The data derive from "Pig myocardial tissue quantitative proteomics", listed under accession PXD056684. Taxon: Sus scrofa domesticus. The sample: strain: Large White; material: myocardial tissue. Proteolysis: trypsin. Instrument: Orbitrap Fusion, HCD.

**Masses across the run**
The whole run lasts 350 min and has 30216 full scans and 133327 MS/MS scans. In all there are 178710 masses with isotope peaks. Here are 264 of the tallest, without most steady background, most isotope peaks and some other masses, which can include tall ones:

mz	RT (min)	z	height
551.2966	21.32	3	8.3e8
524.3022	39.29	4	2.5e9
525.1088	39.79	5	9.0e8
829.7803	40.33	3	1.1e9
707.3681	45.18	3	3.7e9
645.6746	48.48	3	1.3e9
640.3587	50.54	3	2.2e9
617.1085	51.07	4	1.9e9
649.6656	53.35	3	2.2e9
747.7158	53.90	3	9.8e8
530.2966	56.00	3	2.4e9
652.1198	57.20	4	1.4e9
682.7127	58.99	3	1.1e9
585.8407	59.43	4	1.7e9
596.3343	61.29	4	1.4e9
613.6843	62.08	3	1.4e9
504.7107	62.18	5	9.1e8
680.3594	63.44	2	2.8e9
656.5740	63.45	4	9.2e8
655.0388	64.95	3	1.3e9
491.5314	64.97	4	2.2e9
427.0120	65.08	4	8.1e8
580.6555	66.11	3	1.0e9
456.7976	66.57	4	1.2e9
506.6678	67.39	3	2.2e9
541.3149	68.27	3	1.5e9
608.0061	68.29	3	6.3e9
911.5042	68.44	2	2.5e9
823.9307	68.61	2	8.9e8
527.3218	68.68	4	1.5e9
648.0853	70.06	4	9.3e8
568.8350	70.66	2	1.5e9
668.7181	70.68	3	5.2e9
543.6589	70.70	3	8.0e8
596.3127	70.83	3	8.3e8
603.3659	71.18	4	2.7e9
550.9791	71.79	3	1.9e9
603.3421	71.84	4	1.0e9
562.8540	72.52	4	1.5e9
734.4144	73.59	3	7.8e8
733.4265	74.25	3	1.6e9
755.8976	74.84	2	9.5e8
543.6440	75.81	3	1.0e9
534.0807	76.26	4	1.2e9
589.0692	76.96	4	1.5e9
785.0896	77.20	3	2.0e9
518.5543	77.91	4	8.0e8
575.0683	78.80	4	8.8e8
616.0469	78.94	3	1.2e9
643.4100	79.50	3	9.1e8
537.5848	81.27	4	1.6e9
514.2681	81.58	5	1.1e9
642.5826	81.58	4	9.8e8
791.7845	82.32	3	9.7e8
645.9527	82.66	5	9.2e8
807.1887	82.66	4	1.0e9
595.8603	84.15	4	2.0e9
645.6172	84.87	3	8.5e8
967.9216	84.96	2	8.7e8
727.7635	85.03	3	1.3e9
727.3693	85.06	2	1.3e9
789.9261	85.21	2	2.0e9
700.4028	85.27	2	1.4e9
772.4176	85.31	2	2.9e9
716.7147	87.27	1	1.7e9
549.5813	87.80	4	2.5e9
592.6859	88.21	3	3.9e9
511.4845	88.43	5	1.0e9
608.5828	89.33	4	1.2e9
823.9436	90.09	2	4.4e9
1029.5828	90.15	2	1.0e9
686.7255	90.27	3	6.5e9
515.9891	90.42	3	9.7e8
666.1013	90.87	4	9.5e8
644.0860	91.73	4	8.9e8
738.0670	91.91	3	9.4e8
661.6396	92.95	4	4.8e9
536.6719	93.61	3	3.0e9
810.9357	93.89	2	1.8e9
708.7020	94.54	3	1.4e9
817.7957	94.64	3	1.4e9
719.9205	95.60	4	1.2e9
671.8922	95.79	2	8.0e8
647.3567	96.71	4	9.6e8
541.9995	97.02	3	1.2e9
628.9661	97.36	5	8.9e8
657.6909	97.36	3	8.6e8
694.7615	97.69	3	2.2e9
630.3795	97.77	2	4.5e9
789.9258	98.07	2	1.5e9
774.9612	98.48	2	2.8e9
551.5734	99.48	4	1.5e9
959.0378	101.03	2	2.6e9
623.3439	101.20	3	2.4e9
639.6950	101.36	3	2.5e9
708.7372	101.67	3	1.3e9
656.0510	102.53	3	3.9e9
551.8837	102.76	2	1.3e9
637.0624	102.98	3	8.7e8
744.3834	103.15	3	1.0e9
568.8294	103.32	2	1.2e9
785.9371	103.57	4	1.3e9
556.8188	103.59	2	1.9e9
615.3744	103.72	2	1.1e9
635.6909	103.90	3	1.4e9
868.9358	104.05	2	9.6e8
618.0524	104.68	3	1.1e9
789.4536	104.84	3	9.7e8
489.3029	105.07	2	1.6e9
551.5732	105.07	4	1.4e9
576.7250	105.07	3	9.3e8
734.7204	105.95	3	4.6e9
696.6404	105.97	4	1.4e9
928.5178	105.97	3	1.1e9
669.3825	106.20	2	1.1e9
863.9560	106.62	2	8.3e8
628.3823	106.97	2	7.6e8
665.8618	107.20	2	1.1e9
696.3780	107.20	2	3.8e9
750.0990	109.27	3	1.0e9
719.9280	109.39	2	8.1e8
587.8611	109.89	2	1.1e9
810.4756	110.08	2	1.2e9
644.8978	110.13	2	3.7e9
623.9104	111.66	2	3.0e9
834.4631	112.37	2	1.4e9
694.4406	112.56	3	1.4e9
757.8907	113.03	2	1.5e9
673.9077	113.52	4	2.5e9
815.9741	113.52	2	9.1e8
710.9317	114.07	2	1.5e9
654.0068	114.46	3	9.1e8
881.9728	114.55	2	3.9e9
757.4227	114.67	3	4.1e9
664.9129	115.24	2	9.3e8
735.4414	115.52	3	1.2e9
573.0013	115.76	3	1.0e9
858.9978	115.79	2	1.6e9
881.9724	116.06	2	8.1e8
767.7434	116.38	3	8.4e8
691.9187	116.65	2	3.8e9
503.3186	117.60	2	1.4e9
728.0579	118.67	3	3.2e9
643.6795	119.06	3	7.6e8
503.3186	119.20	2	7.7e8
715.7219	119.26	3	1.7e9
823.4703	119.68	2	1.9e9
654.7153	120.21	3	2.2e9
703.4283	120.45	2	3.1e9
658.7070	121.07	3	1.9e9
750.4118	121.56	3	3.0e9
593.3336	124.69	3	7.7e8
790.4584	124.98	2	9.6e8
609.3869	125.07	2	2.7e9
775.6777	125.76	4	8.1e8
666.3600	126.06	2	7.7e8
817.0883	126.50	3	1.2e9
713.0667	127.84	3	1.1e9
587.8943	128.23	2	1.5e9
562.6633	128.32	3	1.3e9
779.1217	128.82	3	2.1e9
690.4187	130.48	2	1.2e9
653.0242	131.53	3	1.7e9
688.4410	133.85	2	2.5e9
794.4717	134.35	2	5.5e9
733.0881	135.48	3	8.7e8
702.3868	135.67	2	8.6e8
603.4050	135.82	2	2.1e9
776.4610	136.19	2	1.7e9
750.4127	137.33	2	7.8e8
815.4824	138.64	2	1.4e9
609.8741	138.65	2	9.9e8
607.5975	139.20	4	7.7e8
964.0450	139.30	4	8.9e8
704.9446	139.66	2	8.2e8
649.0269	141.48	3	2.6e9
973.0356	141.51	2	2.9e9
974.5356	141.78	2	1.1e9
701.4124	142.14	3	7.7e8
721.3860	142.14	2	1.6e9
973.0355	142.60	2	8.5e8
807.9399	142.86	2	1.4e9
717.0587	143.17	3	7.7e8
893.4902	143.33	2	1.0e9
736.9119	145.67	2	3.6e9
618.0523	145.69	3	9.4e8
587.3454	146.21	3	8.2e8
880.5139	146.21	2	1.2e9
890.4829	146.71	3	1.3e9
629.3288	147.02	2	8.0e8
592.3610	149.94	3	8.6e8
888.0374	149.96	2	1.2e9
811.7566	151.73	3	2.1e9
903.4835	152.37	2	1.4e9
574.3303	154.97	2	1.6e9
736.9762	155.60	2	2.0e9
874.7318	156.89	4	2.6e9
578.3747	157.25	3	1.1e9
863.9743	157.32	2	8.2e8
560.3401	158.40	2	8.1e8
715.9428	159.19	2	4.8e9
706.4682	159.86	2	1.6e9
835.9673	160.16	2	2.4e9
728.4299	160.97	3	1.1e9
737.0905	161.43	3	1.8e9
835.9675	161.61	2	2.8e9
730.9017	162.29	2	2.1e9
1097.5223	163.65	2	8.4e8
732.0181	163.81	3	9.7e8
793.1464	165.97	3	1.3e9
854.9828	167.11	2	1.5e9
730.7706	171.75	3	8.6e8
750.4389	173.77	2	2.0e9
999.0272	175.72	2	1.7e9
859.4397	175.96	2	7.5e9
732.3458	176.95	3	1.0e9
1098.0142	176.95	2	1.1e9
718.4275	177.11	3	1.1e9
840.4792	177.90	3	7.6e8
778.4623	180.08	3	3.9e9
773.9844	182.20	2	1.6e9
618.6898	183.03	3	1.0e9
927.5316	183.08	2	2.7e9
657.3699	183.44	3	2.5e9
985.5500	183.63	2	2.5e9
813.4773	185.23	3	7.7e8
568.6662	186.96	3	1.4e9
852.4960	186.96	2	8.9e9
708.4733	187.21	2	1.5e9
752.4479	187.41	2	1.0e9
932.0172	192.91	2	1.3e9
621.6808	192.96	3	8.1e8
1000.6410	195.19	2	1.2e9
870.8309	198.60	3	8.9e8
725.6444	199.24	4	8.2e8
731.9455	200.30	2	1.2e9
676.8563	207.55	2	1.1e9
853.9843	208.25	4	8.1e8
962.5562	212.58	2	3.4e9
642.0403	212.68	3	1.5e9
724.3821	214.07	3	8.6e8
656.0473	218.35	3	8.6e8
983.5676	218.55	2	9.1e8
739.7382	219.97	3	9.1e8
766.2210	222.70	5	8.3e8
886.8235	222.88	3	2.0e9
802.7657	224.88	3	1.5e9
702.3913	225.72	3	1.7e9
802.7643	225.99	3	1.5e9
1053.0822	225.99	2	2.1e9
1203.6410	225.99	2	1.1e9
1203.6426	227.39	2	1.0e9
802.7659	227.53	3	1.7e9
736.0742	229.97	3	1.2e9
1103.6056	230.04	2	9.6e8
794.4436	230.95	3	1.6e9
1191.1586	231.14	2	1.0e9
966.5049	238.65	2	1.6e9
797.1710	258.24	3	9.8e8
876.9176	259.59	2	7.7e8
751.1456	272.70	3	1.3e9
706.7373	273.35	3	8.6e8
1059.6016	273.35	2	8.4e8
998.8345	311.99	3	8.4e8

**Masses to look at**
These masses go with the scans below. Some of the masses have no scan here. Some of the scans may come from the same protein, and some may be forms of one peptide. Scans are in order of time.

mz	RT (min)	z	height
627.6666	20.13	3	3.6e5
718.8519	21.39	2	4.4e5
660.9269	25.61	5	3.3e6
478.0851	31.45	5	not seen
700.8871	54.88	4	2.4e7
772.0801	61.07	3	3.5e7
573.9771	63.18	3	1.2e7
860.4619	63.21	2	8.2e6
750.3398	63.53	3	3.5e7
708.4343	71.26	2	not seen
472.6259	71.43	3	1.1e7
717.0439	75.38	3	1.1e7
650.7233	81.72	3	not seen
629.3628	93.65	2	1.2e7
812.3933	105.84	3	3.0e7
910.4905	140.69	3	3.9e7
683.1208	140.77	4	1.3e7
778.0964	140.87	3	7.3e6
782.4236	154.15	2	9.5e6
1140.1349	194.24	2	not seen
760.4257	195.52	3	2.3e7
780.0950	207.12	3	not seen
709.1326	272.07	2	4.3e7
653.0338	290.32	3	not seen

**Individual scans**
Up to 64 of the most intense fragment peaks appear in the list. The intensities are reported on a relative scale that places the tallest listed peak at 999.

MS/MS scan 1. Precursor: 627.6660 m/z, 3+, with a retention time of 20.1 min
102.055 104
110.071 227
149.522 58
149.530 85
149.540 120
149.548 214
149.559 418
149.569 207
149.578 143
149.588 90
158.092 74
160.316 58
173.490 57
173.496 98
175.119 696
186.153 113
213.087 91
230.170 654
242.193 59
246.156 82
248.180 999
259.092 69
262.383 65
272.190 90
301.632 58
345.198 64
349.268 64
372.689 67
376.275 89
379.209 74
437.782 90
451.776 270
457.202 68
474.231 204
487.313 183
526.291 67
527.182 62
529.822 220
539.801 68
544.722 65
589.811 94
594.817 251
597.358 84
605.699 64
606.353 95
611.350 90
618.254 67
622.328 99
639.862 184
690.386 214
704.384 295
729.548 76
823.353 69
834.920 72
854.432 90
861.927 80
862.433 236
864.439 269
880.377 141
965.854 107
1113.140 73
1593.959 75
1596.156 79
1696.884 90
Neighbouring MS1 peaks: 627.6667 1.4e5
Fragment ions:
102.055  immonium E
158.092  y1-NH3
175.119  y1
230.170  cleaved tag
451.776  b5++
457.202  y4-NH3
474.231  y4
529.822  b7++
611.350  b8++
639.862  b9++
704.384  b10++
823.353  y7
880.377  y8
Likeliest peptide: (+229.16)-SK(+229.16)GGNVGYGEPSDR, 0.99

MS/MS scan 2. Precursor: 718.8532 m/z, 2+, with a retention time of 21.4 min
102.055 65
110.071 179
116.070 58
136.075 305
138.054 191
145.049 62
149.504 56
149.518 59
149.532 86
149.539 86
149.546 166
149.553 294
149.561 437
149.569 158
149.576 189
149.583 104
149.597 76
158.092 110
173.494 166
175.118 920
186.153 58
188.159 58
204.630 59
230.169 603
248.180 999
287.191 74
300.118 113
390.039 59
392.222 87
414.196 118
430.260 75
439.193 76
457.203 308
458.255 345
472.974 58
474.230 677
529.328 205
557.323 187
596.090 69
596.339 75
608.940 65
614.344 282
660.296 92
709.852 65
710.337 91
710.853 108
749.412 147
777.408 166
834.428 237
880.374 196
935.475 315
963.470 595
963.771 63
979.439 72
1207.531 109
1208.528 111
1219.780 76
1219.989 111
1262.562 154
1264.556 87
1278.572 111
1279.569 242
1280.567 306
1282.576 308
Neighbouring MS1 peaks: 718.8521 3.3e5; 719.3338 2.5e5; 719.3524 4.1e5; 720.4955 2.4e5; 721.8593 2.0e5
Relative to scan 1, this peptide measures about 444.28 Da lighter. Recurring here: scan 1's y1, y4 and y8.
Fragment ions:
102.055  immonium E
136.075  immonium Y
158.092  y1-NH3
175.118  y1
230.169  cleaved tag
287.191  b1
300.118  internal-PSD
430.260  a3
457.203  y4-NH3
458.255  b3
474.230  y4
529.328  a4
557.323  b4
596.339  b5-H2O
614.344  b5
660.296  y6
709.852  p-H2O++
710.337  p-NH3++
749.412  a6
777.408  b6
834.428  b7
880.374  y8
935.475  a8
963.470  b8
979.439  y9
Likeliest peptide: (+229.16)-GGNVGYGEPSDR, 0.99

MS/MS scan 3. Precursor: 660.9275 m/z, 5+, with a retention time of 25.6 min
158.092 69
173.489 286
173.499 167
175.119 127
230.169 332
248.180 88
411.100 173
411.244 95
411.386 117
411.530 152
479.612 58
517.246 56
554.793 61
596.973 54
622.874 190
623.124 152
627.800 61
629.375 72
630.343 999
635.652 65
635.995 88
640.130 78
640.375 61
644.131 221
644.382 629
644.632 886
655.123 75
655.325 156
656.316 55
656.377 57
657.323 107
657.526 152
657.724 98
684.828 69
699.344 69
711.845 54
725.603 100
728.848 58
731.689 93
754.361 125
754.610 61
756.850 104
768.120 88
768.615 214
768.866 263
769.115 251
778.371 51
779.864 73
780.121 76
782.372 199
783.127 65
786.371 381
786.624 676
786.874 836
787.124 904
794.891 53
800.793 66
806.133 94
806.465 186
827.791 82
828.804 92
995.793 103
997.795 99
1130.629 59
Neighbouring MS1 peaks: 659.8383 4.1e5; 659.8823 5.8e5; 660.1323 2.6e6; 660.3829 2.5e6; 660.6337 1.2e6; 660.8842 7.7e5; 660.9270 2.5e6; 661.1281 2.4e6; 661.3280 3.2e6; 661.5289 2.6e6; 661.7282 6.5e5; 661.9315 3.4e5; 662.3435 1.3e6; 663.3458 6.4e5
Fragment ions: no ion series assigned
Likeliest peptide: not identified

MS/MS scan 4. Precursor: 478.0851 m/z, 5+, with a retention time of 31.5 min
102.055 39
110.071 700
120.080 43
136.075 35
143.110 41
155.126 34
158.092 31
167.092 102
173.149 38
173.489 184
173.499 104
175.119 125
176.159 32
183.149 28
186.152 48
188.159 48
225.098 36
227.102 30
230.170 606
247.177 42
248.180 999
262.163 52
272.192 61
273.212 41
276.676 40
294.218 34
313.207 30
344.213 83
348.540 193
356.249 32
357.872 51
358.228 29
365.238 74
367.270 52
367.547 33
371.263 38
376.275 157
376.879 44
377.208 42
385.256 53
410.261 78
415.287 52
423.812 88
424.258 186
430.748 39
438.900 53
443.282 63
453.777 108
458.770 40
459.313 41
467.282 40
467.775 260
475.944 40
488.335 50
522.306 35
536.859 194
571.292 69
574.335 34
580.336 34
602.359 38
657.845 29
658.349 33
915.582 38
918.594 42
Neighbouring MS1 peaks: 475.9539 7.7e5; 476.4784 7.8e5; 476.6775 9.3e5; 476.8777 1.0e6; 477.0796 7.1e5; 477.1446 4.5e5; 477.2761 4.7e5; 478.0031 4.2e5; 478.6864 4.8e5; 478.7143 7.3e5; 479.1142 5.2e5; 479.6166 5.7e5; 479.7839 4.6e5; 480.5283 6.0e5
Fragment ions:
102.055  immonium E
110.071  immonium H
230.170  cleaved tag
294.218  b1++
357.872  b5+++
367.270  y2++
376.275  y1
376.879  b6+++
423.812  y3++
424.258  b3++
438.900  b8+++
458.770  b4-H2O++
467.775  b4++
488.335  y4++
536.859  y5++
657.845  b8++
658.349  b8++ isotope
Likeliest peptide: (+229.16)-K(+229.16)MESHGADPELK(+229.16)K(+229.16), 0.99

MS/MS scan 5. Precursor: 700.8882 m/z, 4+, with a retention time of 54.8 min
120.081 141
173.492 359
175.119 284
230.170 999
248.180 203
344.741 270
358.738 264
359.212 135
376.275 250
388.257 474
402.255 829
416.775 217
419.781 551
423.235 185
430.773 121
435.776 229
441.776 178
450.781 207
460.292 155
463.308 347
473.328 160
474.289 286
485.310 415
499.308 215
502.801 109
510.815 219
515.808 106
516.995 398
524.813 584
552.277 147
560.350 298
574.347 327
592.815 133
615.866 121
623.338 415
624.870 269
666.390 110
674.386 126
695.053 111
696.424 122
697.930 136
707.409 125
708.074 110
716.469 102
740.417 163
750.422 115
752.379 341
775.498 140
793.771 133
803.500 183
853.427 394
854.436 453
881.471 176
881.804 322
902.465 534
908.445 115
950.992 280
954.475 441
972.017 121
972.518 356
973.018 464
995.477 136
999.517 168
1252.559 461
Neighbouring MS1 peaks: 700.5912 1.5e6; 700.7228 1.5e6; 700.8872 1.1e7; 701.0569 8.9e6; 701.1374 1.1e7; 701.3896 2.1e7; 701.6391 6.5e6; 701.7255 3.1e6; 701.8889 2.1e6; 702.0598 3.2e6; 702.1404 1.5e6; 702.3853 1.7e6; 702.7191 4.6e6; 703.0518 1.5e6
Fragment ions:
120.081  immonium F
175.119  y1
230.170  cleaved tag
358.738  b2++
359.212  b1
402.255  b3++
423.235  y3
441.776  b4-H2O++
450.781  b4++
499.308  b5++
516.995  b8+++
552.277  y4
674.386  b13+++
707.409  b14+++
716.469  b2
750.422  b15+++
803.500  b3
902.465  y14++
908.445  y8
950.992  y15++
995.477  y9
999.517  y16++
1252.559  y11
Likeliest peptide: (+229.16)-EK(+229.16)SPPPPK(+229.16)PC(+57.02)SGAVEETFR, 0.99
Probable second peptide in the scan: (+229.16)-K(+229.16)SWSTVTTEC(+57.02)SK(+229.16), 3+, precursor 701.06. Ions: y1 376.275, y2 463.308, y3 623.338, y4 752.379, y5 853.427, y6 954.475

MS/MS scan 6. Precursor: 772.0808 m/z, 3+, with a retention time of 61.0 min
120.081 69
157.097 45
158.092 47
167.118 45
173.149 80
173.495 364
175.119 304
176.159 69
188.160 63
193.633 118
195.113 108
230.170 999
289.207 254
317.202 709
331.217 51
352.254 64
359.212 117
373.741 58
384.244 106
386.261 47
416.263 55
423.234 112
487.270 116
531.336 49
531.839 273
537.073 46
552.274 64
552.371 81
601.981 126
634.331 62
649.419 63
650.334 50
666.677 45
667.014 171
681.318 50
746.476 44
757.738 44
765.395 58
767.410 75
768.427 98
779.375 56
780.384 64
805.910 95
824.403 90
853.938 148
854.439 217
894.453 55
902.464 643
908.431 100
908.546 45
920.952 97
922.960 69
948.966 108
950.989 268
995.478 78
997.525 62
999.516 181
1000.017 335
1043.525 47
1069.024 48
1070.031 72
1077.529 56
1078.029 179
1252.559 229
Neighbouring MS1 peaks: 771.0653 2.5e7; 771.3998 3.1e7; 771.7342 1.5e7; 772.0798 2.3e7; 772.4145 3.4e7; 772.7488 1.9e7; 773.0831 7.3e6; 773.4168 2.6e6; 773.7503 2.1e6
Compared with scan 5, this peptide measures about 486.30 Da lighter. Shared peaks include that scan's y1, y3, y4, y9, y11, y14++, y15++ and y16++. Shifted by that mass: scan 5's b3 to 317.202 (b1 here).
Fragment ions:
120.081  immonium F
158.092  y1-NH3
167.118  internal-PP-CO
175.119  y1
195.113  internal-PP
230.170  cleaved tag
289.207  a1
317.202  b1
386.261  a2
423.234  y3
531.839  b6++
552.274  y4
552.371  internal-PPK(+229.16)
601.981  y14+++
634.331  y15+++
649.419  internal-PPPK(+229.16)
666.677  y16+++
681.318  y5
746.476  internal-PPPPK(+229.16)
780.384  y6
853.938  y13++
854.439  y13++ isotope
902.464  y14++
950.989  y15++
995.478  y9
999.516  y16++
1000.017  y16++ isotope
1252.559  y11
Likeliest peptide: (+229.16)-SPPPPK(+229.16)PC(+57.02)SGAVEETFR, 0.99

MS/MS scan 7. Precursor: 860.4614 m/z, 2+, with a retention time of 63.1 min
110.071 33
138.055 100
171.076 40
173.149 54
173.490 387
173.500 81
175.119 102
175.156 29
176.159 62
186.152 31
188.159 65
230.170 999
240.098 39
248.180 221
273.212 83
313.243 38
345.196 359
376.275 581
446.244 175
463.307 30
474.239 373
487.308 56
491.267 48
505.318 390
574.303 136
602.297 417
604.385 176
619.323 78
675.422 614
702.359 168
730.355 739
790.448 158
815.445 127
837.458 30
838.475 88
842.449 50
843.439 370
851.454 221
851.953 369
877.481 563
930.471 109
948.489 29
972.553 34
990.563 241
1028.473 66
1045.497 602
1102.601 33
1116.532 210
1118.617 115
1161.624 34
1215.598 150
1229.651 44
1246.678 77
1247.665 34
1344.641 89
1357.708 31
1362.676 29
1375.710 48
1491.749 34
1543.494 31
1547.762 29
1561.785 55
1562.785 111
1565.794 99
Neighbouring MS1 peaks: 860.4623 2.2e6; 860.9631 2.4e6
Fragment ions:
230.170  cleaved tag
345.196  b1
376.275  y1
446.244  a2
474.239  b2
487.308  y2-H2O
505.318  y2
574.303  a3
602.297  b3
604.385  y3
675.422  y4
702.359  a4
730.355  b4
790.448  y5
815.445  a5
843.439  b5
851.454  p-H2O++
851.953  p-NH3++
877.481  y6
930.471  b6
972.553  y7-H2O
990.563  y7
1028.473  b7-NH3
1045.497  b7
1116.532  b8
1118.617  y8
1215.598  b9
1229.651  y9-NH3
1246.678  y9
1344.641  b10
1357.708  y10-H2O
Likeliest peptide: (+229.16)-DEQQISDAVEK(+229.16), 0.99

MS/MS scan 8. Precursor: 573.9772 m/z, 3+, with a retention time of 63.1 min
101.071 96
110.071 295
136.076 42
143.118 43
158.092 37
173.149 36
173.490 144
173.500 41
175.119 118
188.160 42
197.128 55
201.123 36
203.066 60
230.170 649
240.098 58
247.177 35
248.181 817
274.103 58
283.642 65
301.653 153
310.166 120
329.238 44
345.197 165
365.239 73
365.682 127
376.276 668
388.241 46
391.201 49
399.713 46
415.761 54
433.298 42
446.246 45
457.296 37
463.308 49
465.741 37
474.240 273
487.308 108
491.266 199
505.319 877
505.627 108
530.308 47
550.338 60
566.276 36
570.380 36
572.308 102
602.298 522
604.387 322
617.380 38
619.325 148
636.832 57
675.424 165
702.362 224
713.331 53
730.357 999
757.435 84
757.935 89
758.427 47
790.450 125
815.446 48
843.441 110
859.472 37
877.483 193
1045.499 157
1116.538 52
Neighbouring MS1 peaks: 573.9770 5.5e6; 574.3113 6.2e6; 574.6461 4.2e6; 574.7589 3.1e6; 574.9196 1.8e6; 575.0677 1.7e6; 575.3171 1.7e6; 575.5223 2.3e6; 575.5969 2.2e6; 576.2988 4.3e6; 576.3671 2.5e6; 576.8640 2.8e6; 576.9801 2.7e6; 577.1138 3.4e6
The same neutral mass as scan 7, in a different charge state and at about the same time. Shared peaks include scan 7's b7, b8, y1, y2, y3, y4, y5 and y6.
Fragment ions:
101.071  immonium Q
201.123  internal-IS
203.066  internal-SD
230.170  cleaved tag
274.103  internal-SDA
345.197  b1
376.276  y1
446.246  a2
474.240  b2
487.308  y2-H2O
505.319  y2
602.298  b3
604.387  y3
675.424  y4
702.362  a4
713.331  b4-NH3
730.357  b4
790.450  y5
815.446  a5
843.441  b5
859.472  y6-H2O
877.483  y6
1045.499  b7
1116.538  b8
Likeliest peptide: (+229.16)-DEQQISDAVEK(+229.16), 0.99

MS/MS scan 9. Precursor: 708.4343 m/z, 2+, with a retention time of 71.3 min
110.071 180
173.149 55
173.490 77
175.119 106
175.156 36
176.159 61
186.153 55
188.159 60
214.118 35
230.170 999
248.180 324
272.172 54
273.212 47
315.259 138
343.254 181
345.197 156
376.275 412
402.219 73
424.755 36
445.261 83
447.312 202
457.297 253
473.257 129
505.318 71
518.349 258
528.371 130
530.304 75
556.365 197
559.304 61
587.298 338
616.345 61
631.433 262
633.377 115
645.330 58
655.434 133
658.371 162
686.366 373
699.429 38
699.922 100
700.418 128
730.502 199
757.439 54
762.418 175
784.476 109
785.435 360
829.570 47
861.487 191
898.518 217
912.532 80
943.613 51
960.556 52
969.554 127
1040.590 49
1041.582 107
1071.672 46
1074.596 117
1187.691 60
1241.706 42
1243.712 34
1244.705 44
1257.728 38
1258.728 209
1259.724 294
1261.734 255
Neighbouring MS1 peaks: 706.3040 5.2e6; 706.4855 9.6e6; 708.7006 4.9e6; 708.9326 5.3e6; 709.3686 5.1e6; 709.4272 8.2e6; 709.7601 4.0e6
Fragment ions:
230.170  cleaved tag
345.197  b1
376.275  y1
402.219  b2
445.261  a3
447.312  y2
473.257  b3
518.349  y3
559.304  a4
587.298  b4
631.433  y4
658.371  a5
686.366  b5
699.429  p-H2O++
699.922  p-NH3++
700.418  p-NH3++ isotope
730.502  y5
757.439  a6
785.435  b6
829.570  y6
898.518  b7
943.613  y7
969.554  b8
1040.590  b9
1071.672  y9
Likeliest peptide: (+229.16)-DGANVVIAAK(+229.16), 0.99
Probable second peptide in the scan: (+229.16)-LNVVEQEK(+229.16), 2+, precursor 708.93. Ions: b2 457.297, y2 505.318, b3 556.365, y3 633.377, b4 655.434, y4 762.418, b5 784.476, y5 861.487, b6 912.532, y6 960.556, b7 1041.582, y7 1074.596

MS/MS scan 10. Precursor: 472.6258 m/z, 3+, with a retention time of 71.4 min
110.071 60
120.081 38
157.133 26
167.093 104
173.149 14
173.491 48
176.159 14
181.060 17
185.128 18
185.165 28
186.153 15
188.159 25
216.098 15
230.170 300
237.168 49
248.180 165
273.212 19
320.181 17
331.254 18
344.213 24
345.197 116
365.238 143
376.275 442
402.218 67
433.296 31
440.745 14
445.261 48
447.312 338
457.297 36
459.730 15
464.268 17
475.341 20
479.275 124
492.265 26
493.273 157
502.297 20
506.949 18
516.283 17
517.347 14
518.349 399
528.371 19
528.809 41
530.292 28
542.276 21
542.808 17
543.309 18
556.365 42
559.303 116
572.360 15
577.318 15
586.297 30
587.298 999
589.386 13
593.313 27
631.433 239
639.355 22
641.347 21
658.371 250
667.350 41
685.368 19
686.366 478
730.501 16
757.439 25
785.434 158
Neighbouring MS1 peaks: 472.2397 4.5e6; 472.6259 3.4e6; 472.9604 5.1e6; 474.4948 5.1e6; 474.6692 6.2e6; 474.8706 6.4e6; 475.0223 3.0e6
Same neutral mass as scan 9, in a different charge state and at about the same time. Shared peaks include that scan's b4, b5, b6, y1, y2, y3, y4 and y5.
Fragment ions:
157.133  internal-IA-CO
185.128  internal-IA
230.170  cleaved tag
345.197  b1
376.275  y1
402.218  b2
445.261  a3
447.312  y2
518.349  y3
559.303  a4
587.298  b4
631.433  y4
658.371  a5
686.366  b5
730.501  y5
757.439  a6
785.434  b6
Likeliest peptide: (+229.16)-DGANVVIAAK(+229.16), 0.99

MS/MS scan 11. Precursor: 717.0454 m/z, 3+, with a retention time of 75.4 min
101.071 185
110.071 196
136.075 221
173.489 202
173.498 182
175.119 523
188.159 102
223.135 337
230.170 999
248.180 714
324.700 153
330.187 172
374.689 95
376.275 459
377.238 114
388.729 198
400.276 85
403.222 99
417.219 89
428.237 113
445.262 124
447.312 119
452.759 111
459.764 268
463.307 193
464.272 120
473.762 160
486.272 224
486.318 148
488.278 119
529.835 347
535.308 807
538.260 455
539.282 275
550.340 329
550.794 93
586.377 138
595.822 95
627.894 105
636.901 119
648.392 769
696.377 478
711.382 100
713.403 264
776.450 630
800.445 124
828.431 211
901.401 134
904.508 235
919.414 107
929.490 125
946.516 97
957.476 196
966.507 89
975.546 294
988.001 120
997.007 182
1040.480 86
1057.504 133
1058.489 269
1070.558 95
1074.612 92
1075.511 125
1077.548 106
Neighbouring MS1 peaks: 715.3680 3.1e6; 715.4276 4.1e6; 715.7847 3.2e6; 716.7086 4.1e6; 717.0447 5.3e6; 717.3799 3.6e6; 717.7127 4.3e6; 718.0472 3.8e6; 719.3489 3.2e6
Fragment ions:
101.071  immonium Q
175.119  y1
223.135  y3++
230.170  cleaved tag
374.689  y6++
377.238  b1
428.237  y3-NH3
445.262  y3
464.272  b2
535.308  b3
538.260  y9++
648.392  b4
776.450  b5
904.508  b6
975.546  b7
988.001  b16++
1057.504  y9-H2O
1058.489  y9-NH3
1074.612  b8
1075.511  y9
Likeliest peptide: (+229.16)-FSALQQAVPTESTDNRR, 0.99
Probable second peptide in the scan: (+229.16)-GRTDSSLMLEDYSSK(+229.16), 3+, precursor 716.37. Ions: y1 376.275, y2 463.307, y3 550.340, y4 713.403, y5 828.431, b7 946.516, y6 957.476, y7 1070.558, b8 1077.548

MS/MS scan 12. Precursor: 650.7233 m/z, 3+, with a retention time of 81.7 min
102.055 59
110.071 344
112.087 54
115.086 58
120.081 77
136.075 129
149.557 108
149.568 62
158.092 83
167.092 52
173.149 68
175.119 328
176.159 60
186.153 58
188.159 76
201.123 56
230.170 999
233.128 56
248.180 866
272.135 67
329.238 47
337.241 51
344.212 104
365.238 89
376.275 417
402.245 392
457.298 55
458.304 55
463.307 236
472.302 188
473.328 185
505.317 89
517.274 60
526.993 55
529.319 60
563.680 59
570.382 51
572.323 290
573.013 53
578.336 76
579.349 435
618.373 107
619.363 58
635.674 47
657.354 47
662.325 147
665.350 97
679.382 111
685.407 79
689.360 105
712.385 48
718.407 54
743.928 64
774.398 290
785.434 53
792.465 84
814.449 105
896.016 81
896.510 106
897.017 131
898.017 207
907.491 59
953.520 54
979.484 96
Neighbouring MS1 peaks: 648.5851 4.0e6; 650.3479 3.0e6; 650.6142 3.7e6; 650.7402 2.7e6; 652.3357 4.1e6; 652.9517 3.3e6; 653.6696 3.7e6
Fragment ions:
102.055  immonium E
230.170  cleaved tag
344.212  b1
376.275  y1
463.307  y2
472.302  b4++
578.336  y3
579.349  b6++
679.382  y4
743.928  b9++
792.465  y5
907.491  y6
Likeliest peptide: (+229.16)-NK(+229.16)LEVDITDSK(+229.16) selected as M+1, 0.99

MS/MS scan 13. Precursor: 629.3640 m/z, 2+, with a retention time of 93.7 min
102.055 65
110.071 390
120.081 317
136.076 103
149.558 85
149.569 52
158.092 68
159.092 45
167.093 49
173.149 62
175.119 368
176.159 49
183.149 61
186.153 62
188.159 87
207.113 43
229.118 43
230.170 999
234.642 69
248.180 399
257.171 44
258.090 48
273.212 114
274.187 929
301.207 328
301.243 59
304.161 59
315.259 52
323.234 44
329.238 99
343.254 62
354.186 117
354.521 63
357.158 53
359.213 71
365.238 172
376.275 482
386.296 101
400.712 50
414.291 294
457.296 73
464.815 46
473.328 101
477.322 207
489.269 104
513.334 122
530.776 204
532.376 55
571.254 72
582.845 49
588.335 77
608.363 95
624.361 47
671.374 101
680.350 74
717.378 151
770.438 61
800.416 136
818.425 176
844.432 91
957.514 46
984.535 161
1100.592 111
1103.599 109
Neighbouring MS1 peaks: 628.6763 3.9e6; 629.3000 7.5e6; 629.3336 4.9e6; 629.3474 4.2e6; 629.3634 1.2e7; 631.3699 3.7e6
Fragment ions:
158.092  y1-NH3
175.119  y1
230.170  cleaved tag
273.212  a1
274.187  y2
301.207  b1
357.158  internal-PC(+57.02)V
386.296  a2
414.291  b2
571.254  internal-PC(+57.02)VVD
671.374  b4
770.438  b5
844.432  y7
957.514  y8
984.535  b7
Likeliest peptide: (+229.16)-ALPC(+57.02)VVDVR, 0.99

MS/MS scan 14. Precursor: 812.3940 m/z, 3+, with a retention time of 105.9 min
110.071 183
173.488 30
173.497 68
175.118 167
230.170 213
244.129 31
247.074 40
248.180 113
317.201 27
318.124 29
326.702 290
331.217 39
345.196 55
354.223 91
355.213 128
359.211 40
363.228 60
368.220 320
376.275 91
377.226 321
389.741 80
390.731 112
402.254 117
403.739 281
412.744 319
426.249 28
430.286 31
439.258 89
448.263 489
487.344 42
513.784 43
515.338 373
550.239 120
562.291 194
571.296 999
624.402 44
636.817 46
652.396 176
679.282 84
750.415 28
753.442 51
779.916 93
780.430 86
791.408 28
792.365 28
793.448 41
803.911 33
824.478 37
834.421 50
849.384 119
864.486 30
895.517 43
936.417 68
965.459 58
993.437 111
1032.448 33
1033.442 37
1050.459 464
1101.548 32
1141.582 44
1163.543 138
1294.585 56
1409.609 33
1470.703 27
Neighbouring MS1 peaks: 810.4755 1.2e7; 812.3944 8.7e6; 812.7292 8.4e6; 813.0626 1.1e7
Fragment ions:
110.071  immonium H
175.118  y1
230.170  cleaved tag
244.129  internal-TAA
247.074  internal-MD
318.124  y2-NH3
326.702  b4++
331.217  b1
368.220  b5-H2O++
377.226  b5++
402.254  b2
403.739  b6-H2O++
412.744  b6++
439.258  b7-H2O++
448.263  b7++
487.344  a3
513.784  b8++
515.338  b3
550.239  y4
562.291  b9-H2O++
571.296  b9++
624.402  a4
636.817  b10++
652.396  b4
679.282  y5
753.442  b5
792.365  y6
824.478  b6
849.384  y7
895.517  b7
936.417  y8
993.437  y9
1032.448  y10-H2O
1033.442  y10-NH3
1050.459  y10
1141.582  b9
1163.543  y11
1294.585  y12
1409.609  y13
Likeliest peptide: (+229.16)-TAIHTAAMDMLGGSGIESQC(+57.02)R, 0.99

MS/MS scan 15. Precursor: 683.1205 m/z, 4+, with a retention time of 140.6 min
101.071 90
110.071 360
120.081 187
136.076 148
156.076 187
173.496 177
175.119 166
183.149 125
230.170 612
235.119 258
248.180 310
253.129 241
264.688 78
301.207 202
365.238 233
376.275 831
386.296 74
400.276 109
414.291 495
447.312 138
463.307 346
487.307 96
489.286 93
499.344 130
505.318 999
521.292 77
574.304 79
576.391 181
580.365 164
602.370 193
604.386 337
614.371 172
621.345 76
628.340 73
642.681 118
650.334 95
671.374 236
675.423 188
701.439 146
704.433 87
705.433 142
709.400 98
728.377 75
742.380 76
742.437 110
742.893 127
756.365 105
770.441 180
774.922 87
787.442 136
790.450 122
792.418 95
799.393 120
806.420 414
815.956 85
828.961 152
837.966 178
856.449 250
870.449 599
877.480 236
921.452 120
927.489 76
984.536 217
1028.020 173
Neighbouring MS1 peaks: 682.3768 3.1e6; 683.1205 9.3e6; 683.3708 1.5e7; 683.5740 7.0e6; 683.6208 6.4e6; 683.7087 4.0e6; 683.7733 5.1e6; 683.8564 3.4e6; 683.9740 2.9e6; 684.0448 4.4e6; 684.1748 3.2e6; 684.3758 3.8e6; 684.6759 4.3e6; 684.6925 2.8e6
Relative to scan 8, this peptide measures about 1009.54 Da heavier. Shared peaks include that scan's y1, y2, y3, y4, y5 and y6.
Fragment ions:
101.071  immonium Q
230.170  cleaved tag
301.207  b1
376.275  y1
386.296  a2
414.291  b2
487.307  y2-H2O
505.318  y2
604.386  y3
671.374  b4
675.423  y4
770.441  b5
790.450  y5
806.420  b12++
870.449  b13++
877.480  y6
984.536  b7
1028.020  b16++
Likeliest peptide: (+229.16)-ALPC(+57.02)VVDVRDEQQISDAVEK(+229.16), 0.99

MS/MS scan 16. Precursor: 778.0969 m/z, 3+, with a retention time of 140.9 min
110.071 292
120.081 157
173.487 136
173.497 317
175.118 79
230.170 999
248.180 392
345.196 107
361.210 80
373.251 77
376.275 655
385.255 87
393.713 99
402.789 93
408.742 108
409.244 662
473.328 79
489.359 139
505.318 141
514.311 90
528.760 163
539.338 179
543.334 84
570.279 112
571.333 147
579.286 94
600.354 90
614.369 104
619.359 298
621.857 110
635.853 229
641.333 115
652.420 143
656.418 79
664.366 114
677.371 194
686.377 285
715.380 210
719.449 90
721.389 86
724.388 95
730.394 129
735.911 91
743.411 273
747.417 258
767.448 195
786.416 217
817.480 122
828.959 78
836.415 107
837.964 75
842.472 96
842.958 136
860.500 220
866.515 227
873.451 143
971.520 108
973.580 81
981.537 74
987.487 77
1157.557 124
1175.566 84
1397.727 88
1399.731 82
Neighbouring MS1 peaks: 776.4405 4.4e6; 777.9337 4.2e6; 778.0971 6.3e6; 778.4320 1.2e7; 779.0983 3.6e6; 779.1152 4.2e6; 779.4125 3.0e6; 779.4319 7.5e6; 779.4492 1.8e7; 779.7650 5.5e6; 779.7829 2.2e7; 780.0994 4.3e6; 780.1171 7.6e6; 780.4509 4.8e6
Fragment ions:
230.170  cleaved tag
376.275  y1
505.318  y2
600.354  b3
619.359  y3
715.380  b4
730.394  y4-NH3
747.417  y4
786.416  b5
860.500  y5
873.451  b6
973.580  y6
987.487  b7
1157.557  b9-H2O
1175.566  b9
Likeliest peptide: (+229.16)-EQLDASNSTIAILQNEK(+229.16), 0.99
Probable second peptide in the scan: (+229.16)-MNVFDTELK(+229.16), 2+, precursor 777.93. Ions: y2 489.359, y4 719.449, b4 721.389, b5 836.415, y6 981.537

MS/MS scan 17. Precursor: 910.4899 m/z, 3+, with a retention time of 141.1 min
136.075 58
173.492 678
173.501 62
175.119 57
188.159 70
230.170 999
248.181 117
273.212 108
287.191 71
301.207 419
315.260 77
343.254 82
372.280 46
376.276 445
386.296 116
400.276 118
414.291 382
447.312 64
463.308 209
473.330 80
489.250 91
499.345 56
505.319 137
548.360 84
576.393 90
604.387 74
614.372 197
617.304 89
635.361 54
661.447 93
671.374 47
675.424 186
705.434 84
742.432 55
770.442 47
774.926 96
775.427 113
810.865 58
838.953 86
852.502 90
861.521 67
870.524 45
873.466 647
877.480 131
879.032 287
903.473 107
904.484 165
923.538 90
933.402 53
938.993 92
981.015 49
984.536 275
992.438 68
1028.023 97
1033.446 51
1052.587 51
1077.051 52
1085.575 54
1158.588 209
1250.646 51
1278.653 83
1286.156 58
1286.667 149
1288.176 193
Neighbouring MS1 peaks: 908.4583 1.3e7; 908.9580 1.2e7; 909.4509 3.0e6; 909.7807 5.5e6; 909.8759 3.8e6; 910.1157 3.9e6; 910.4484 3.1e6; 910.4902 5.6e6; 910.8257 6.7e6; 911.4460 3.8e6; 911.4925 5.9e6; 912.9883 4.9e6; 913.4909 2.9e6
The same neutral mass as scan 15, in a different charge state. Shared peaks include that scan's b5, b7, b16++, y1, y2, y3, y4 and y6.
Fragment ions:
230.170  cleaved tag
273.212  a1
301.207  b1
376.276  y1
386.296  a2
414.291  b2
505.319  y2
604.387  y3
671.374  b4
675.424  y4
770.442  b5
873.466  y13++
877.480  y6
904.484  p-H2O+++
984.536  b7
1028.023  b16++
1158.588  y18++
Likeliest peptide: (+229.16)-ALPC(+57.02)VVDVRDEQQISDAVEK(+229.16), 0.99

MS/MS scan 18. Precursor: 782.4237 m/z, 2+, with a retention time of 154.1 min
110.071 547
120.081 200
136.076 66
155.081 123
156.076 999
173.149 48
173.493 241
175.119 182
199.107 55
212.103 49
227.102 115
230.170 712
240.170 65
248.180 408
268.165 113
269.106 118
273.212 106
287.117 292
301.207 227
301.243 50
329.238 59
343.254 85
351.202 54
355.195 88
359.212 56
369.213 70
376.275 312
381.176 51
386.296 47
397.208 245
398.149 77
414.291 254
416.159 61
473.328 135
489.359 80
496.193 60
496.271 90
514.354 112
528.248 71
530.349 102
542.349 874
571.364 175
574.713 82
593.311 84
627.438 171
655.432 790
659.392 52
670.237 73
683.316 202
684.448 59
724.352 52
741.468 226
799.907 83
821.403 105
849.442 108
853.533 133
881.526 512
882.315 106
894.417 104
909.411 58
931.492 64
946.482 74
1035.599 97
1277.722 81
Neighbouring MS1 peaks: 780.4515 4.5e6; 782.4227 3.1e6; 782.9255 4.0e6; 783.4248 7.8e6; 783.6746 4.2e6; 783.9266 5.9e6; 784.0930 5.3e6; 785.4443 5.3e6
Fragment ions:
110.071  immonium H
155.081  internal-PG
156.076  y1
199.107  internal-PE-CO
227.102  internal-PE
230.170  cleaved tag
268.165  internal-PGL
269.106  y2-H2O
273.212  a1
287.117  y2
301.207  b1
381.176  internal-PEPG
386.296  a2
397.208  internal-EPGL
398.149  y3-H2O
414.291  b2
416.159  y3
514.354  a3
528.248  internal-PGLEM
542.349  b3
627.438  a4
655.432  b4
683.316  y6
853.533  a6
881.526  b6
909.411  y8
1035.599  b8
1277.722  b10
Likeliest peptide: (+229.16)-ALQLPEPGLEMH, 0.99

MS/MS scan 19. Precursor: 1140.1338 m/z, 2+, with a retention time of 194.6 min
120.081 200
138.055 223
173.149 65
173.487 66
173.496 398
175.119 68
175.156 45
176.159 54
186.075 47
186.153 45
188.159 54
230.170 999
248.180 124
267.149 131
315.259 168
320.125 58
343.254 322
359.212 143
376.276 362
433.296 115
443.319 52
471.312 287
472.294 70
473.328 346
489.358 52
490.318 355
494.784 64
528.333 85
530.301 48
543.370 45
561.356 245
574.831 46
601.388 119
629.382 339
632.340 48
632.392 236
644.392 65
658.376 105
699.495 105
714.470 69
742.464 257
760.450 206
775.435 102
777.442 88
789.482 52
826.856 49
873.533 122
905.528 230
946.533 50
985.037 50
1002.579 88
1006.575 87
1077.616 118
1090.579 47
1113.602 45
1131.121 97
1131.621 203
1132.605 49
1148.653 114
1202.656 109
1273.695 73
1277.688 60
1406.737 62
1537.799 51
Fragment ions:
230.170  cleaved tag
315.259  a1
343.254  b1
376.276  y1
433.296  y2
443.319  a2
471.312  b2
490.318  y3
528.333  b3
561.356  y4
601.388  a4
629.382  b4
632.392  y5
714.470  a5
742.464  b5
760.450  y6
873.533  y7
905.528  b6
1002.579  y8
1006.575  b7
1077.616  b8
1113.602  y9-H2O
1131.121  p-H2O++
1131.621  y9
1148.653  b9
1202.656  y10
1273.695  y11
1277.688  b10
1406.737  b11
1537.799  y13
Likeliest peptide: (+229.16)-LQGTIYTAAEEIQAAGGK(+229.16), 0.99

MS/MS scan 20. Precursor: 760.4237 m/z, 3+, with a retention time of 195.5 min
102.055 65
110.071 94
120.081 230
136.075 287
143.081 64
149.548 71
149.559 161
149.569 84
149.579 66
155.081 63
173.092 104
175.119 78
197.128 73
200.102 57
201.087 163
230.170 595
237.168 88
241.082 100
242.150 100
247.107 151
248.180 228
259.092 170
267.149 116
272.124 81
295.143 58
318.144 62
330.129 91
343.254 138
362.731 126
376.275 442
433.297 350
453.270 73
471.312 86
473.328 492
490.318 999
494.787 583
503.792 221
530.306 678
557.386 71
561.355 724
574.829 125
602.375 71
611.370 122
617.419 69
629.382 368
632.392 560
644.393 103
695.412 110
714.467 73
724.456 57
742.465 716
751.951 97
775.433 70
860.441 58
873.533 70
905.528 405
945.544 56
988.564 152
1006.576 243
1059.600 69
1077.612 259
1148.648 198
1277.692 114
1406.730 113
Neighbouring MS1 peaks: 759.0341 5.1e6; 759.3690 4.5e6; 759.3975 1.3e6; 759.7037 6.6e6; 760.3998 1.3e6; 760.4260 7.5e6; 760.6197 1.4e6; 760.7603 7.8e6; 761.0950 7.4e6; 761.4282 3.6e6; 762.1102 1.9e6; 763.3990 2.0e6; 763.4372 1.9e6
The same neutral mass as scan 19, at another charge. The peaks in common include that scan's b10, b11, y1, y2, y3, y4, y5 and y7.
Fragment ions:
102.055  immonium E
136.075  immonium Y
143.081  internal-AA
155.081  internal-TA-H2O
173.092  internal-TA
200.102  internal-QA
201.087  internal-AE
230.170  cleaved tag
241.082  internal-EE-H2O
242.150  internal-IQ
259.092  internal-EE
272.124  internal-AAE
330.129  internal-AEE
343.254  b1
376.275  y1
433.297  y2
471.312  b2
490.318  y3
561.355  y4
611.370  b4-H2O
629.382  b4
632.392  y5
714.467  a5
724.456  b5-H2O
742.465  b5
873.533  y7
905.528  b6
988.564  b7-H2O
1006.576  b7
1059.600  b8-H2O
1077.612  b8
1148.648  b9
1277.692  b10
1406.730  b11
Likeliest peptide: (+229.16)-LQGTIYTAAEEIQAAGGK(+229.16), 0.99

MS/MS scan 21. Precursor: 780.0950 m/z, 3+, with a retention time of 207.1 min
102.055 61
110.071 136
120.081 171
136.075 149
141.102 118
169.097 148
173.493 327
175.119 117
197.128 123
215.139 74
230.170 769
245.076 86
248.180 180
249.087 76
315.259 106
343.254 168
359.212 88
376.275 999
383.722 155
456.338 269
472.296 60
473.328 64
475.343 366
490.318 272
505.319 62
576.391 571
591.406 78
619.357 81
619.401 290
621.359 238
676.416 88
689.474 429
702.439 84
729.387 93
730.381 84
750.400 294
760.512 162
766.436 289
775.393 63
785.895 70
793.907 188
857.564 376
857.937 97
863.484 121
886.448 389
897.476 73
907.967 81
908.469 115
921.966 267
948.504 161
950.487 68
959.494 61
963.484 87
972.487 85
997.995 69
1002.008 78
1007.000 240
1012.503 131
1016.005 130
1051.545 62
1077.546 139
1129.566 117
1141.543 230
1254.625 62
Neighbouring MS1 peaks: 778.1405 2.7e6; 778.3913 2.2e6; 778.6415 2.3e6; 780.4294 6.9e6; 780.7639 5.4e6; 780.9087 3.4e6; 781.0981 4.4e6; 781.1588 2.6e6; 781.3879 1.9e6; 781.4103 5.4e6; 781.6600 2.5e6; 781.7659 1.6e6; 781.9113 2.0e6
Fragment ions:
102.055  immonium E
120.081  immonium F
230.170  cleaved tag
359.212  b1
376.275  y1
619.357  b3
676.416  y4
Likeliest peptide: (+229.16)-EFLPEGQDVSAFITAQK(+229.16), 0.90
Probable second peptide in the scan: (+229.16)-ILYM(+15.99)MDEINNPALTVK(+229.16), 3+, precursor 780.43. Ions: b2 456.338, y2 475.343, y3 576.391, b3 619.401, y4 689.474, y5 760.512, b4 766.436, y6 857.564, b5 897.476, b6 1012.503, b7 1141.543, b8 1254.625

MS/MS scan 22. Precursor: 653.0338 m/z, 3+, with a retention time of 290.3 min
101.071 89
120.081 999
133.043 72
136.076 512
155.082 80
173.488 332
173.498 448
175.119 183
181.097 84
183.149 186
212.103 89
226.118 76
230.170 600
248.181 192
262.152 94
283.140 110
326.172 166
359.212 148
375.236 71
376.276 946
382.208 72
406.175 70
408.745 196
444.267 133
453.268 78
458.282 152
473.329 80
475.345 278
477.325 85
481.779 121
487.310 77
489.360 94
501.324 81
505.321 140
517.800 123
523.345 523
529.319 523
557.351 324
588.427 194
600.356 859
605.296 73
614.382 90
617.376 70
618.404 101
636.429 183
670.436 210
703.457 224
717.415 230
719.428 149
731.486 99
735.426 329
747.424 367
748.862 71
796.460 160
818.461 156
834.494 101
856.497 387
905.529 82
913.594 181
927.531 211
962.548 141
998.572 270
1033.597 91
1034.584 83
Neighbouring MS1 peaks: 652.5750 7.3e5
Fragment ions:
120.081  immonium F
133.043  immonium C(cam)
136.076  immonium Y
230.170  cleaved tag
376.276  y1
444.267  b2
523.345  y2
557.351  b3
636.429  y3
670.436  b4
796.460  y4
856.497  b6
927.531  b7
998.572  b8
Likeliest peptide: (+229.16)-VDIIADAAYC(+57.02)IFK(+229.16), 0.99

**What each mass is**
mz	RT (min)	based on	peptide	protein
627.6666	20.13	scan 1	(+229.16)-SK(+229.16)GGNVGYGEPSDR	Hydroxysteroid dehydrogenase-like protein 2 (A0A8D0ZBJ9)
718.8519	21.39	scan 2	(+229.16)-GGNVGYGEPSDR	Hydroxysteroid dehydrogenase-like protein 2 (A0A8D0ZBJ9)
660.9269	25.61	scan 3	unassigned	-
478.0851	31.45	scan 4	(+229.16)-K(+229.16)MESHGADPELK(+229.16)K(+229.16)	Hydroxysteroid dehydrogenase-like protein 2 (A0A8D0ZBJ9)
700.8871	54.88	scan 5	(+229.16)-EK(+229.16)SPPPPK(+229.16)PC(+57.02)SGAVEETFR	Hydroxysteroid dehydrogenase-like protein 2 (A0A8D0ZBJ9)
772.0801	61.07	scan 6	(+229.16)-SPPPPK(+229.16)PC(+57.02)SGAVEETFR	Hydroxysteroid dehydrogenase-like protein 2 (A0A8D0ZBJ9)
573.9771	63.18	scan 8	(+229.16)-DEQQISDAVEK(+229.16)	Hydroxysteroid dehydrogenase-like protein 2 (A0A8D0ZBJ9)
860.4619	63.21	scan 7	(+229.16)-DEQQISDAVEK(+229.16)	Hydroxysteroid dehydrogenase-like protein 2 (A0A8D0ZBJ9)
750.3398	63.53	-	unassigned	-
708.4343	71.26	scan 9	(+229.16)-DGANVVIAAK(+229.16)	Hydroxysteroid dehydrogenase-like protein 2 (A0A8D0ZBJ9)
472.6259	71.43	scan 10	(+229.16)-DGANVVIAAK(+229.16)	Hydroxysteroid dehydrogenase-like protein 2 (A0A8D0ZBJ9)
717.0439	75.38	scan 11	(+229.16)-FSALQQAVPTESTDNRR	Eukaryotic translation initiation factor 4 gamma 1 isoform 6 (A0A480Z822)
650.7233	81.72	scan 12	(+229.16)-NK(+229.16)LEVDITDSK(+229.16) selected as M+1	General vesicular transport factor p115 (A0A480JSR1)
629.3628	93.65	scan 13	(+229.16)-ALPC(+57.02)VVDVR	Hydroxysteroid dehydrogenase-like protein 2 (A0A8D0ZBJ9)
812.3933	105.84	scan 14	(+229.16)-TAIHTAAMDMLGGSGIESQC(+57.02)R	Hydroxysteroid dehydrogenase-like protein 2 (A0A8D0ZBJ9)
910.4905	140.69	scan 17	(+229.16)-ALPC(+57.02)VVDVRDEQQISDAVEK(+229.16)	Hydroxysteroid dehydrogenase-like protein 2 (A0A8D0ZBJ9)
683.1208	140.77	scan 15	(+229.16)-ALPC(+57.02)VVDVRDEQQISDAVEK(+229.16)	Hydroxysteroid dehydrogenase-like protein 2 (A0A8D0ZBJ9)
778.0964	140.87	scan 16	(+229.16)-EQLDASNSTIAILQNEK(+229.16)	General vesicular transport factor p115 (A0A480JSR1)
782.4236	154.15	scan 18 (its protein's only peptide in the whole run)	(+229.16)-ALQLPEPGLEMH	TMEM126A (rests on one peptide)
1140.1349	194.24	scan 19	(+229.16)-LQGTIYTAAEEIQAAGGK(+229.16)	Hydroxysteroid dehydrogenase-like protein 2 (A0A8D0ZBJ9)
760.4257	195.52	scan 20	(+229.16)-LQGTIYTAAEEIQAAGGK(+229.16)	Hydroxysteroid dehydrogenase-like protein 2 (A0A8D0ZBJ9)
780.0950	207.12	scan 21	(+229.16)-EFLPEGQDVSAFITAQK(+229.16)	Eukaryotic translation initiation factor 4 gamma 1 isoform 6 (A0A480Z822)
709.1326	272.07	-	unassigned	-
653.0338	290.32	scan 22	(+229.16)-VDIIADAAYC(+57.02)IFK(+229.16)	Hydroxysteroid dehydrogenase-like protein 2 (A0A8D0ZBJ9)

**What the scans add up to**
- Scans 1, 2, 4, 5, 6, 7, 8, 9, 10, 13, 14, 15, 17, 19, 20 and 22: 12 peptides of Hydroxysteroid dehydrogenase-like protein 2 (A0A8D0ZBJ9). These scans cover residues 60-69, 77-114, 226-246, 248-260, 311-342 and 378-391 of its 445 residues.
- Scans 11 and 21: 2 peptides of Eukaryotic translation initiation factor 4 gamma 1 isoform 6 (A0A480Z822). These scans cover residues 1097-1113 and 1379-1395 of its 1613 residues.
- Scans 12 and 16: 2 peptides of General vesicular transport factor p115 (A0A480JSR1). These scans cover residues 888-915 of its 974 residues.